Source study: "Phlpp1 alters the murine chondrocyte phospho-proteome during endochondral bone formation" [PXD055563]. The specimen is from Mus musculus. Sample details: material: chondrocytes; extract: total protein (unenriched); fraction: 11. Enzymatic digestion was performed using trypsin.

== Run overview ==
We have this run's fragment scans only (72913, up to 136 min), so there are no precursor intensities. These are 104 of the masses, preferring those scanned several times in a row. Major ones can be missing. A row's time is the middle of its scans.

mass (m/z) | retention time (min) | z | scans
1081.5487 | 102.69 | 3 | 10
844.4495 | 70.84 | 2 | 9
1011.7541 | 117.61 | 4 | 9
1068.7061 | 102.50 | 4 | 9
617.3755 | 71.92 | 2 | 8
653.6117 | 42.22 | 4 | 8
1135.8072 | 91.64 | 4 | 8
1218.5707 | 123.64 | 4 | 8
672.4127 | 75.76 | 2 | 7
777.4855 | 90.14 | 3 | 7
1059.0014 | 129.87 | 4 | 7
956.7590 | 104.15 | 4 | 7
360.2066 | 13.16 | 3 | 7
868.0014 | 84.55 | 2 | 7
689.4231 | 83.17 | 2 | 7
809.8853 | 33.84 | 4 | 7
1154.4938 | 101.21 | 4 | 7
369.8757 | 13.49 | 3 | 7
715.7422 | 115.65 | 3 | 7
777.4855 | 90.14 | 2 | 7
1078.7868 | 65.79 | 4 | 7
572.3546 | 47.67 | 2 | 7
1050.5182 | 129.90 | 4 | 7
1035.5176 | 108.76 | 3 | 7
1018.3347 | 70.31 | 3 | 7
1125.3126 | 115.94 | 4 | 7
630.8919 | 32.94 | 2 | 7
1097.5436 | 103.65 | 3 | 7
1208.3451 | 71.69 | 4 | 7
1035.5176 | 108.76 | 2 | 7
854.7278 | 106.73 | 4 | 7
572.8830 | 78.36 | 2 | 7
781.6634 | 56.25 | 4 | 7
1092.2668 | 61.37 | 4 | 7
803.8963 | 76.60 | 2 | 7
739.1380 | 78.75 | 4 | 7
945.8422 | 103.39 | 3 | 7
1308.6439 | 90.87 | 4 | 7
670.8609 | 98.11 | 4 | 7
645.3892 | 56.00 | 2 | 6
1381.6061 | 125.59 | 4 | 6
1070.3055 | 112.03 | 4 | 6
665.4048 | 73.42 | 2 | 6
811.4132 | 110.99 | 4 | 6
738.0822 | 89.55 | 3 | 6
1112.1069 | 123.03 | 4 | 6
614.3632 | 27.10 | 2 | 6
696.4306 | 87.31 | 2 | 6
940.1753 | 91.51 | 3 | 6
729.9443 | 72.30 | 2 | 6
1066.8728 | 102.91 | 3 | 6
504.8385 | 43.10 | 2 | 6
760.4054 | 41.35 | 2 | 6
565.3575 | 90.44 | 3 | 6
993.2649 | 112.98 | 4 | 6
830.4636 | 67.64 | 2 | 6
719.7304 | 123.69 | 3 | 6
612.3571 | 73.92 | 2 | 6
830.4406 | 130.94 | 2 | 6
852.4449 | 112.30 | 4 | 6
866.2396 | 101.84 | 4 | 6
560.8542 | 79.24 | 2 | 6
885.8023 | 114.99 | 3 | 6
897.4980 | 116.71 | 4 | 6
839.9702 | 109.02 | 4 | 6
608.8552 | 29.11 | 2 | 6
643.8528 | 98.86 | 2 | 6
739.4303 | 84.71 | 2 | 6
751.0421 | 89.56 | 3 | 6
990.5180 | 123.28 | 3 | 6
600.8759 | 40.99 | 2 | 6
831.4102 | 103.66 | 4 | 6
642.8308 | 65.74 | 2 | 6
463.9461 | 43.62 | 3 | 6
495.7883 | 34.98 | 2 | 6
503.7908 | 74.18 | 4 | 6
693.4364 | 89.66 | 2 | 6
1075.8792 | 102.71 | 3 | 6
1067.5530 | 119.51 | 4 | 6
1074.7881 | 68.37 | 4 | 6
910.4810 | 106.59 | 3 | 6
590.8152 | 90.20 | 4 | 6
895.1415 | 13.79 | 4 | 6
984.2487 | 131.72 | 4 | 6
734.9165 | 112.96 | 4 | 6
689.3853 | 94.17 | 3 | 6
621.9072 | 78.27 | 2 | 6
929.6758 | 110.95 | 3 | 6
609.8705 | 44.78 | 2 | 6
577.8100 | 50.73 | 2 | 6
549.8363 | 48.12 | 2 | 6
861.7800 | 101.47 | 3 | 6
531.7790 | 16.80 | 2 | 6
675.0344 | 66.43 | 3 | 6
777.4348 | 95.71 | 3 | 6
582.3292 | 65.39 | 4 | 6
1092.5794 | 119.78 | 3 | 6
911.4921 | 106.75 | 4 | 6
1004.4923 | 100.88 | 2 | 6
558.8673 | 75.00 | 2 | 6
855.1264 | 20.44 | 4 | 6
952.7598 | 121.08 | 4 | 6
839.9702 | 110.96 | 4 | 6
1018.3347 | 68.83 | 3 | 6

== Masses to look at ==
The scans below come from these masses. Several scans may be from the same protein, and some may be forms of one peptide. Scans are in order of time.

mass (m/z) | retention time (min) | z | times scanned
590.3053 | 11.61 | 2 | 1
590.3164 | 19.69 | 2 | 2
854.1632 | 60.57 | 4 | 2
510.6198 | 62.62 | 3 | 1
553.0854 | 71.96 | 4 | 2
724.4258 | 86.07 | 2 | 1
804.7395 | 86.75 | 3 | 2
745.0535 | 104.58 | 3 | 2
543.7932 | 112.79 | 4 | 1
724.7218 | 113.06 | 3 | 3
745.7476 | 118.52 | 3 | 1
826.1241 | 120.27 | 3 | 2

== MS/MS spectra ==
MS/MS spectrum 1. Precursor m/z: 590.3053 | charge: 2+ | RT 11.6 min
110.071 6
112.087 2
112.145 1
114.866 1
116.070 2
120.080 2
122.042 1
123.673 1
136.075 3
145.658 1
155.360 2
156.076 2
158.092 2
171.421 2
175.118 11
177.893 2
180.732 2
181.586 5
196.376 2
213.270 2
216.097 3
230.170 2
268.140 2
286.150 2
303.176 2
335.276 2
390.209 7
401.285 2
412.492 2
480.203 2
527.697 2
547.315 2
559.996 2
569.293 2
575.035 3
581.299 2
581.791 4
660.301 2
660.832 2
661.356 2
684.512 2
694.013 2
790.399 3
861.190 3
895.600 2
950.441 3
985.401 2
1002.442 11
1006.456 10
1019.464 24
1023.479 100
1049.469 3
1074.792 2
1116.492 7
Identified fragments:
m/z 112.087: imm R-NH3
m/z 158.092: y1-NH3
m/z 175.118: y1
m/z 286.150: y2-NH3
m/z 303.176: y2
m/z 390.209: y3
m/z 547.315: b2
m/z 581.299: precursor-H2O²⁺
m/z 581.791: precursor-NH3²⁺
m/z 661.356: b3
m/z 790.399: b4
Match: (+304.21)-NQNESQR, probability 0.65
Source protein: PWWP domain-containing protein 2A (Pwwp2a, Q69Z61), if the peptide is right

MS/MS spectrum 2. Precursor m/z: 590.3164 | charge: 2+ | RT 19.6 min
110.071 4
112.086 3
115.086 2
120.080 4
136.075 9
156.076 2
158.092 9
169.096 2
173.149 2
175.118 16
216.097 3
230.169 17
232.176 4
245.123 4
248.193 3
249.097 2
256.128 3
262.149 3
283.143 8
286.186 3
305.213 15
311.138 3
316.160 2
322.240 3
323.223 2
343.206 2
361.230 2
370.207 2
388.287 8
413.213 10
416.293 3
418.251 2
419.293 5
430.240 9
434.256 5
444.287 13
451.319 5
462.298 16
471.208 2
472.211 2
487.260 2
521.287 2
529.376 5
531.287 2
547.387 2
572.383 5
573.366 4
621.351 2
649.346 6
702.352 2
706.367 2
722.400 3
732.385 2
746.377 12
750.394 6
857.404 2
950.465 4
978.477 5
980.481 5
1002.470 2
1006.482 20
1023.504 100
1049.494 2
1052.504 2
Identified fragments:
m/z 112.086: imm R-NH3
m/z 158.092: y1-NH3
m/z 175.118: y1
m/z 245.123: y2-NH3
m/z 256.128: int. PAS
m/z 262.149: y2
m/z 305.213: tag ion
m/z 316.160: y3-NH3
m/z 413.213: y4-NH3
m/z 430.240: y4
m/z 434.256: b1
m/z 521.287: b2
m/z 531.287: y5
m/z 621.351: a3
m/z 649.346: b3
m/z 722.400: a4
m/z 732.385: b4-H2O
m/z 746.377: y7
m/z 750.394: b4
Match: (+304.21)-ESQTPASR, probability 0.90
Source protein: SUMO1/sentrin specific peptidase 1 (Senp1, M0QWX4)

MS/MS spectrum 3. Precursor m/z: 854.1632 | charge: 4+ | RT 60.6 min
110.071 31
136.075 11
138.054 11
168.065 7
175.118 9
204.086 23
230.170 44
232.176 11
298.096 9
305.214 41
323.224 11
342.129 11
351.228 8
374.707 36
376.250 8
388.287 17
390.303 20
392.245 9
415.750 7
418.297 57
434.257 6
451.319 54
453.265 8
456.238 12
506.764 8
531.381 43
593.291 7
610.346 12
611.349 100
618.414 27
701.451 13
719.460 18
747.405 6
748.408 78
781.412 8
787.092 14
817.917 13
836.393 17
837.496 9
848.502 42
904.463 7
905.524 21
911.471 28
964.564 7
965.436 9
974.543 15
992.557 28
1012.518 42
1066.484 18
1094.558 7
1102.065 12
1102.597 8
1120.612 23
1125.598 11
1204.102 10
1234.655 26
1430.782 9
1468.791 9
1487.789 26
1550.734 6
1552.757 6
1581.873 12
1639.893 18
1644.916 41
Identified fragments:
m/z 305.214: tag ion
m/z 434.257: b1
m/z 451.319: y1
m/z 453.265: y5²⁺
m/z 817.917: y13²⁺
m/z 836.393: b5
m/z 905.524: y5
m/z 965.436: b6
m/z 1066.484: b7
Match: (+304.21)-EGDTEETPEDSLTAGGDTGGREPVEEK(+304.21), probability 0.90
Source protein: General transcription factor 3C polypeptide 4 (Gtf3c4, Q8BMQ2)

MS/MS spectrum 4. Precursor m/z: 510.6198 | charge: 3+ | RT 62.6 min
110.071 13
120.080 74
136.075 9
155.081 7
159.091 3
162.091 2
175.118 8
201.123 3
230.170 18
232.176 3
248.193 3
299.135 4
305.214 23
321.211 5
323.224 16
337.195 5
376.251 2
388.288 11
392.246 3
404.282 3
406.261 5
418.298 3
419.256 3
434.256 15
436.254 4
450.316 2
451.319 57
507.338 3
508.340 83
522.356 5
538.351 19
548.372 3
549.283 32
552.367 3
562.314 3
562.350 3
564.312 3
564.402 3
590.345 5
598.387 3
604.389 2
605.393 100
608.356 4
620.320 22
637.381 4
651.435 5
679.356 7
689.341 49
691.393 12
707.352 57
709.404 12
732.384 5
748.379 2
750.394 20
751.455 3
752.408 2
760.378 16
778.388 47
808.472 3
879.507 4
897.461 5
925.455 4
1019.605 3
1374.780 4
Identified fragments:
m/z 120.080: imm F
m/z 155.081: int. PG
m/z 305.214: tag ion
m/z 406.261: a1
m/z 434.256: b1
m/z 451.319: y1
m/z 508.340: y2
m/z 549.283: b2
m/z 605.393: y3
m/z 620.320: b3
m/z 679.356: a4
m/z 689.341: b4-H2O
m/z 707.352: b4
m/z 750.394: a5
m/z 760.378: b5-H2O
m/z 778.388: b5
m/z 897.461: a6
m/z 925.455: b6
Match: (+304.21)-EDASAFPGK(+304.21), probability 0.99
Source protein: FHF complex subunit HOOK interacting protein 2A (Fhip2a, Q8CDM8)

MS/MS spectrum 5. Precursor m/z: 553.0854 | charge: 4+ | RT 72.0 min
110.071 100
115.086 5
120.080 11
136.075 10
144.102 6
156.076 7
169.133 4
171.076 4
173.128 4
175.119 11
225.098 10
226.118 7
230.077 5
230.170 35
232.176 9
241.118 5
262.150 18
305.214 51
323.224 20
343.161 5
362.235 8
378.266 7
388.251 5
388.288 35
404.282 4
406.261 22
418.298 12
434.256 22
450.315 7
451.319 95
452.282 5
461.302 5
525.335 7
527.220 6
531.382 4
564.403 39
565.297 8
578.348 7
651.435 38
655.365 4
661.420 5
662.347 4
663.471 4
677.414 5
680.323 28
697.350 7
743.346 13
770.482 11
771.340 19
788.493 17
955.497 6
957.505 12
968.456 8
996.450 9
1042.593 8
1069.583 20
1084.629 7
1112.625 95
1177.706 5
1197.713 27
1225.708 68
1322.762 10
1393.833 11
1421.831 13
Identified fragments:
m/z 110.071: imm H
m/z 225.098: int. HS
m/z 305.214: tag ion
m/z 406.261: a1
m/z 434.256: b1
m/z 451.319: y1
m/z 564.403: y2
m/z 565.297: b2
m/z 651.435: y3
m/z 661.420: int. DK(+304.21)L
m/z 680.323: b3
m/z 770.482: y4-H2O
m/z 788.493: y4
m/z 1084.629: a4
m/z 1112.625: b4
m/z 1197.713: a5
m/z 1225.708: b5
m/z 1322.762: b6
m/z 1393.833: a7
m/z 1421.831: b7
Match: (+304.21)-EMDK(+304.21)LPVHSIK(+304.21), probability 0.99
Source protein: General transcription factor 3C polypeptide 4 (Gtf3c4, Q8BMQ2)

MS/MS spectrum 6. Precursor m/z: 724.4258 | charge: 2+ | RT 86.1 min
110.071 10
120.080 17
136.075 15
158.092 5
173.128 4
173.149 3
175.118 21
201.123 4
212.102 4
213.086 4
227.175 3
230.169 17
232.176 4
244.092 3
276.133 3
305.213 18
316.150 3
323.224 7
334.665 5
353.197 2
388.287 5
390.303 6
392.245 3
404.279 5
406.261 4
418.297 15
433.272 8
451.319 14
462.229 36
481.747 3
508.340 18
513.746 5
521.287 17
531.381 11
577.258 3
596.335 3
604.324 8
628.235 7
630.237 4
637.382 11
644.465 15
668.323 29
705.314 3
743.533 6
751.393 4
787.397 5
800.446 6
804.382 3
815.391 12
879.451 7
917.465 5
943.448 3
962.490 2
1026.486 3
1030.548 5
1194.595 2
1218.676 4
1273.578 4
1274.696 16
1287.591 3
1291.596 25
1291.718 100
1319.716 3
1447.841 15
Identified fragments:
m/z 158.092: y1-NH3
m/z 175.118: y1
m/z 305.213: tag ion
m/z 390.303: a1
m/z 418.297: b1
m/z 462.229: y4
m/z 531.381: b2
m/z 577.258: y5
m/z 644.465: b3
m/z 705.314: y6
m/z 743.533: b4
m/z 804.382: y7
m/z 917.465: y8
m/z 1030.548: y9
m/z 1447.841: precursor
Match: (+304.21)-LLLVQDASER, probability 0.99
Source protein: STARD3 N-terminal-like protein (Stard3nl, Q9DCI3)

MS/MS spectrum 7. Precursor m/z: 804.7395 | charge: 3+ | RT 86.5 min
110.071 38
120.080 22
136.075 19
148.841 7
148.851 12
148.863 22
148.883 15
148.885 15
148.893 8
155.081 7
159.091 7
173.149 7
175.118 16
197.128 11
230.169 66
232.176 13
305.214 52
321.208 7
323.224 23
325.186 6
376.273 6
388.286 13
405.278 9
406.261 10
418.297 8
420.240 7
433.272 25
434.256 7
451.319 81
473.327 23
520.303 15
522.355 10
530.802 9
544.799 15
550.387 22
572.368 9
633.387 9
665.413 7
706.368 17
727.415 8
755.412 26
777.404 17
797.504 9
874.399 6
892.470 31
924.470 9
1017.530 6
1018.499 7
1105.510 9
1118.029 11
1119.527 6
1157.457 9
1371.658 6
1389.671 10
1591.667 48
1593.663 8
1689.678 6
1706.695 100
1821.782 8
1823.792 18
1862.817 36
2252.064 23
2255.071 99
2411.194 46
Identified fragments:
m/z 120.080: imm F
m/z 305.214: tag ion
m/z 405.278: a1
m/z 433.272: b1
m/z 451.319: y1
m/z 520.303: b2
m/z 550.387: y2
m/z 665.413: y3
m/z 706.368: b4
m/z 777.404: b5
m/z 924.470: b6
m/z 1018.499: y6
m/z 1371.658: y9-H2O
m/z 1389.671: y9
m/z 1862.817: b14
Match: (+304.21)-QSGEAFVELESEDDVK(+304.21), carrying a sodium ion in place of a proton (+21.982 Da) at an undetermined site, probability 0.90
Source protein: Heterogeneous nuclear ribonucleoprotein F (Hnrnpf, Q9Z2X1)

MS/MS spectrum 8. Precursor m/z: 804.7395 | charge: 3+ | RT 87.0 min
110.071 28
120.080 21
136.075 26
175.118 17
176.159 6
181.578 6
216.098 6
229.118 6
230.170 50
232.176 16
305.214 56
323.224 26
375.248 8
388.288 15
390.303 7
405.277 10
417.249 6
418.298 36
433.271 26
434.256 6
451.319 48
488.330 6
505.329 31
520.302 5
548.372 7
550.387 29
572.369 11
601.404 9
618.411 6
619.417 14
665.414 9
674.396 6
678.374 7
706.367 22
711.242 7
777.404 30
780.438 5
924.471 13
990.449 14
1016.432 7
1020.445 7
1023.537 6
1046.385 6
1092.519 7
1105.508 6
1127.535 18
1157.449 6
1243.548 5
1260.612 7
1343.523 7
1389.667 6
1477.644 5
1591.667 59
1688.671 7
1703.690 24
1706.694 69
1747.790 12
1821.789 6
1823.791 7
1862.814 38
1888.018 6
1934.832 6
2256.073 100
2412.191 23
The same precursor as scan 7 and at about the same time. A modification may sit on another residue here, which would move the fragments between the two sites. Recurring here: that scan's b4, b5, b6, b14, y1, y2, y3 and y9.
Identified fragments:
m/z 120.080: imm F
m/z 305.214: tag ion
m/z 405.277: a1
m/z 433.271: b1
m/z 451.319: y1
m/z 520.302: b2
m/z 550.387: y2
m/z 665.414: y3
m/z 678.374: a4
m/z 706.367: b4
m/z 777.404: b5
m/z 780.438: y4
m/z 924.471: b6
m/z 1023.537: b7
m/z 1260.612: y8
m/z 1389.667: y9
m/z 1747.790: b13
m/z 1862.814: b14
m/z 2412.191: precursor
Match: (+304.21)-QSGEAFVELESEDDVK(+304.21) with a sodium ion in place of a proton (+21.982 Da) (unlocalised), probability 0.90
Source protein: Heterogeneous nuclear ribonucleoprotein F (Hnrnpf, Q9Z2X1)

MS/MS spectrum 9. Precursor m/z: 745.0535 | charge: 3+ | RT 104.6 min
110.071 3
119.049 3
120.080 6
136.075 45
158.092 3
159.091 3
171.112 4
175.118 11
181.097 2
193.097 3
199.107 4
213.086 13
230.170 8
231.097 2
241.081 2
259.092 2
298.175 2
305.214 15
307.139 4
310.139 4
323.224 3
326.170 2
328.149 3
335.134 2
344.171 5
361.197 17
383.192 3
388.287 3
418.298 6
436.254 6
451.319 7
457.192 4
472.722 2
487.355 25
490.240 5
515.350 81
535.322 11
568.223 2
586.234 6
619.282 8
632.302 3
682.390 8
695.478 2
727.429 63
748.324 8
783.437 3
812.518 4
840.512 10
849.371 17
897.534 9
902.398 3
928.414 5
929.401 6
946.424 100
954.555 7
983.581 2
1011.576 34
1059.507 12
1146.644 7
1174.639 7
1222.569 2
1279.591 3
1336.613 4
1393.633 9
Identified fragments:
m/z 136.075: imm Y
m/z 158.092: y1-NH3
m/z 159.091: imm W
m/z 171.112: int. IG
m/z 175.118: y1
m/z 181.097: int. PT-H2O
m/z 199.107: int. PT
m/z 213.086: int. PD
m/z 231.097: int. TE
m/z 241.081: int. EE-H2O
m/z 259.092: int. EE
m/z 305.214: tag ion
m/z 310.139: int. PTE-H2O
m/z 326.170: int. IPD
m/z 328.149: int. PTE
m/z 335.134: int. GGGY
m/z 344.171: y2-NH3
m/z 361.197: y2
m/z 383.192: int. PDIG
m/z 457.192: int. PTEE
m/z 487.355: a2
m/z 490.240: y3
m/z 515.350: b2
m/z 586.234: int. PTEEE
m/z 619.282: y4
m/z 727.429: b4
m/z 748.324: y5
m/z 812.518: a5
m/z 840.512: b5
m/z 849.371: y6
m/z 897.534: b6
m/z 928.414: y7-H2O
m/z 929.401: y7-NH3
m/z 946.424: y7
m/z 954.555: b7
m/z 983.581: a8
m/z 1011.576: b8
m/z 1059.507: y8
m/z 1146.644: a9
m/z 1174.639: b9
m/z 1222.569: y9
m/z 1279.591: y10
m/z 1336.613: y11
m/z 1393.633: y12
Match: (+304.21)-PIPDIGGGYIPTEEEWR, probability 0.99
Source protein: OCIA domain-containing protein 1 (Ociad1, Q9CRD0)

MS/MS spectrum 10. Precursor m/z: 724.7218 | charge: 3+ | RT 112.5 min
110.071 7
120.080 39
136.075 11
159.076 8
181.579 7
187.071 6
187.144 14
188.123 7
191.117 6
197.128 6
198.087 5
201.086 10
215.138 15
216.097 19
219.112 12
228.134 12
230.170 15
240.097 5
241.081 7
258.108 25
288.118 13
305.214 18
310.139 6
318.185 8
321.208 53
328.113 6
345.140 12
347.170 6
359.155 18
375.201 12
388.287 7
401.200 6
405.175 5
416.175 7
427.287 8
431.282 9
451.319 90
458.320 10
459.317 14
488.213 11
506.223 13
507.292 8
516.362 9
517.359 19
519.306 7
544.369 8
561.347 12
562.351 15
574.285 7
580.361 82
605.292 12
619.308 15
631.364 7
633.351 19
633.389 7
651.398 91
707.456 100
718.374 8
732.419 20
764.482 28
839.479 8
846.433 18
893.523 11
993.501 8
Identified fragments:
m/z 120.080: imm F
m/z 159.076: int. TG
m/z 187.071: int. GE
m/z 187.144: a2
m/z 191.117: int. AF-CO
m/z 197.128: b2-H2O
m/z 198.087: int. SQ-H2O
m/z 201.086: int. EA
m/z 215.138: b2
m/z 216.097: int. SQ
m/z 219.112: int. AF
m/z 228.134: int. VQ
m/z 240.097: int. QE-H2O
m/z 258.108: int. QE
m/z 288.118: int. TGE
m/z 305.214: tag ion
m/z 345.140: int. SQE
m/z 347.170: int. QFA
m/z 359.155: int. TGEA
m/z 375.201: int. FVQ
m/z 401.200: b4
m/z 405.175: int. GEAF
m/z 416.175: int. ASQE
m/z 451.319: y1
m/z 562.351: y2-H2O
m/z 580.361: y2
m/z 619.308: b6
m/z 633.389: y3-H2O
m/z 651.398: y3
m/z 718.374: b7
m/z 764.482: y4
m/z 846.433: b8
m/z 893.523: y5
m/z 993.501: b9
Match: ITGEAFVQFASQELAEK(+304.21), probability 0.99
Source protein: Heterogeneous nuclear ribonucleoprotein F (Hnrnpf, Q9Z2X1)

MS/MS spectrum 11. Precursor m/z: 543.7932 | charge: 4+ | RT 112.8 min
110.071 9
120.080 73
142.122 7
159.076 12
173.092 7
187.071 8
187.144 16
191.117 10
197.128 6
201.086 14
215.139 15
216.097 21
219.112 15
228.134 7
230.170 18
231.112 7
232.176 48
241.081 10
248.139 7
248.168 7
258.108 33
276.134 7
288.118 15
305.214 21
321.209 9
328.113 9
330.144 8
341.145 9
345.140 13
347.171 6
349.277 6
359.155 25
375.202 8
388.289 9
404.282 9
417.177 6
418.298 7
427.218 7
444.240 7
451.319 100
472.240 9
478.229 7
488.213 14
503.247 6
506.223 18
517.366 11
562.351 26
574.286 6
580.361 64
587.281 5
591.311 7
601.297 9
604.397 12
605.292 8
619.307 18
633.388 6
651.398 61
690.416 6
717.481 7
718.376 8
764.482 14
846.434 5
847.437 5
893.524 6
Same neutral mass as scan 10, in a different charge state and at about the same time. Recurring here: that scan's b6, b7, b8, y1, y2, y3, y4 and y5.
Identified fragments:
m/z 120.080: imm F
m/z 159.076: int. TG
m/z 173.092: int. EA-CO
m/z 187.071: int. GE
m/z 187.144: a2
m/z 191.117: int. AF-CO
m/z 197.128: b2-H2O
m/z 201.086: int. EA
m/z 215.139: b2
m/z 216.097: int. SQ
m/z 219.112: int. AF
m/z 228.134: int. VQ
m/z 248.139: int. QF-CO
m/z 258.108: int. QE
m/z 276.134: int. QF
m/z 288.118: int. TGE
m/z 305.214: tag ion
m/z 345.140: int. SQE
m/z 347.171: int. QFA
m/z 359.155: int. TGEA
m/z 375.202: int. FVQ
m/z 451.319: y1
m/z 472.240: b5
m/z 562.351: y2-H2O
m/z 580.361: y2
m/z 591.311: a6
m/z 601.297: b6-H2O
m/z 619.307: b6
m/z 633.388: y3-H2O
m/z 651.398: y3
m/z 718.376: b7
m/z 764.482: y4
m/z 846.434: b8
m/z 847.437: b8 13C
m/z 893.524: y5
Match: ITGEAFVQFASQELAEK(+304.21), probability 0.99
Source protein: Heterogeneous nuclear ribonucleoprotein F (Hnrnpf, Q9Z2X1)

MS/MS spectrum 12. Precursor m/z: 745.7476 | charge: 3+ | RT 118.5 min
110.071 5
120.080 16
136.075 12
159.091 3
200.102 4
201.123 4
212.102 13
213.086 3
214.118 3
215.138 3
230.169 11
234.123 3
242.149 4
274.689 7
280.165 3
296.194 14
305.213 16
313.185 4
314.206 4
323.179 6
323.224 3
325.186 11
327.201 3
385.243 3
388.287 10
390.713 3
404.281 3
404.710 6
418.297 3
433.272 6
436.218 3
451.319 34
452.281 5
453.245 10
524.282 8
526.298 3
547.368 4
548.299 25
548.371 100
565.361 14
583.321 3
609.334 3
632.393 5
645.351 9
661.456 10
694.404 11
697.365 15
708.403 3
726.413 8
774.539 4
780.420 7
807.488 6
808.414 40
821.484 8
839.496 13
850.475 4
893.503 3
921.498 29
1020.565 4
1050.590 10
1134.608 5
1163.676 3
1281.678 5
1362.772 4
Identified fragments:
m/z 120.080: imm F
m/z 136.075: imm Y
m/z 305.213: tag ion
m/z 327.201: int. LVN
m/z 433.272: b1
m/z 451.319: y1
m/z 548.299: b2
m/z 565.361: y2
m/z 645.351: b3
m/z 694.404: y3
m/z 780.420: a4
m/z 807.488: y4
m/z 808.414: b4
m/z 893.503: a5
m/z 921.498: b5
m/z 1020.565: b6
m/z 1134.608: b7
m/z 1281.678: b8
Match: (+304.21)-QDPYLVNFFLENK(+304.21), probability 0.99
Source protein: FHF complex subunit HOOK interacting protein 2A (Fhip2a, Q8CDM8)

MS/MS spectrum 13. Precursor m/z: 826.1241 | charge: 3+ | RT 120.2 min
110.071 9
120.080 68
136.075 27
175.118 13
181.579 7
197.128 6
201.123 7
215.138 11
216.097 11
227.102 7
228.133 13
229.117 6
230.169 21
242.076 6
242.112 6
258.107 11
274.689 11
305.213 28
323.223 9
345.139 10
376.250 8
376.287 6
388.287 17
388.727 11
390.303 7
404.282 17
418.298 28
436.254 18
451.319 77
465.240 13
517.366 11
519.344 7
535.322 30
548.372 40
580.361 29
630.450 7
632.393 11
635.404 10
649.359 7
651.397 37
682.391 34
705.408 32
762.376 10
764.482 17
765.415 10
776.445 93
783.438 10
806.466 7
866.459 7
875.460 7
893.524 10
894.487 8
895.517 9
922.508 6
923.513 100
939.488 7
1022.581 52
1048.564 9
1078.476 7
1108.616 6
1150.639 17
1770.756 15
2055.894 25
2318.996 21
Compared with scan 11, this peptide measures about 304.21 Da heavier. Recurring here: that scan's y1, y2, y3, y4 and y5. Shifted by that mass: that scan's b2 to 519.344, b5 to 776.445, b6 to 923.513, b7 to 1022.581, b8 to 1150.639.
Identified fragments:
m/z 120.080: imm F
m/z 216.097: int. SQ
m/z 228.133: int. VQ
m/z 258.107: int. QE
m/z 305.213: tag ion
m/z 345.139: int. SQE
m/z 390.303: a1
m/z 418.298: b1
m/z 451.319: y1
m/z 519.344: b2
m/z 548.372: a3
m/z 580.361: y2
m/z 651.397: y3
m/z 705.408: b4
m/z 764.482: y4
m/z 776.445: b5
m/z 893.524: y5
m/z 895.517: a6
m/z 923.513: b6
m/z 1022.581: b7
m/z 1108.616: y7
m/z 1150.639: b8
Match: (+304.21)-ITGEAFVQFASQELAEK(+304.21), probability 0.99
Source protein: Heterogeneous nuclear ribonucleoprotein F (Hnrnpf, Q9Z2X1)

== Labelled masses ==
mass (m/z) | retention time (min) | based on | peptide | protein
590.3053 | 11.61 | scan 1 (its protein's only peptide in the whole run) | (+304.21)-NQNESQR (uncertain) | Pwwp2a, if the peptide is right (rests on one peptide)
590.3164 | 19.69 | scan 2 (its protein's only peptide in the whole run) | (+304.21)-ESQTPASR | Senp1 (rests on one peptide)
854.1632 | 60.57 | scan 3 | (+304.21)-EGDTEETPEDSLTAGGDTGGREPVEEK(+304.21) | Gtf3c4
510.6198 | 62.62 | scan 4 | (+304.21)-EDASAFPGK(+304.21) | Fhip2a
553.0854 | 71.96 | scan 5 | (+304.21)-EMDK(+304.21)LPVHSIK(+304.21) | Gtf3c4
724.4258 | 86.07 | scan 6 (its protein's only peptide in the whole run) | (+304.21)-LLLVQDASER | Stard3nl (rests on one peptide)
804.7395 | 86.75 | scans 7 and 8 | (+304.21)-QSGEAFVELESEDDVK(+304.21) + a sodium ion in place of a proton (+21.982 Da) (site open) | Hnrnpf
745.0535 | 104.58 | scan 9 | (+304.21)-PIPDIGGGYIPTEEEWR | Ociad1
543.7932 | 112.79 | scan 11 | ITGEAFVQFASQELAEK(+304.21) | Hnrnpf
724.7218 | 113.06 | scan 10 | ITGEAFVQFASQELAEK(+304.21) | Hnrnpf
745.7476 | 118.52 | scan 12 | (+304.21)-QDPYLVNFFLENK(+304.21) | Fhip2a
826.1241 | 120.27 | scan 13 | (+304.21)-ITGEAFVQFASQELAEK(+304.21) | Hnrnpf

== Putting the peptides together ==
- Scans 3 and 5: 2 peptides of General transcription factor 3C polypeptide 4 (Gtf3c4, Q8BMQ2). These scans cover residues 361-371 and 637-663 of its 817 residues.
- Scans 4 and 12: 2 peptides of FHF complex subunit HOOK interacting protein 2A (Fhip2a, Q8CDM8). These scans cover residues 164-176 and 346-354 of its 764 residues.
- Scans 7, 8, 10, 11 and 13: 2 peptides of Heterogeneous nuclear ribonucleoprotein F (Hnrnpf, Q9Z2X1). These scans cover residues 53-68 and 151-167 of its 415 residues.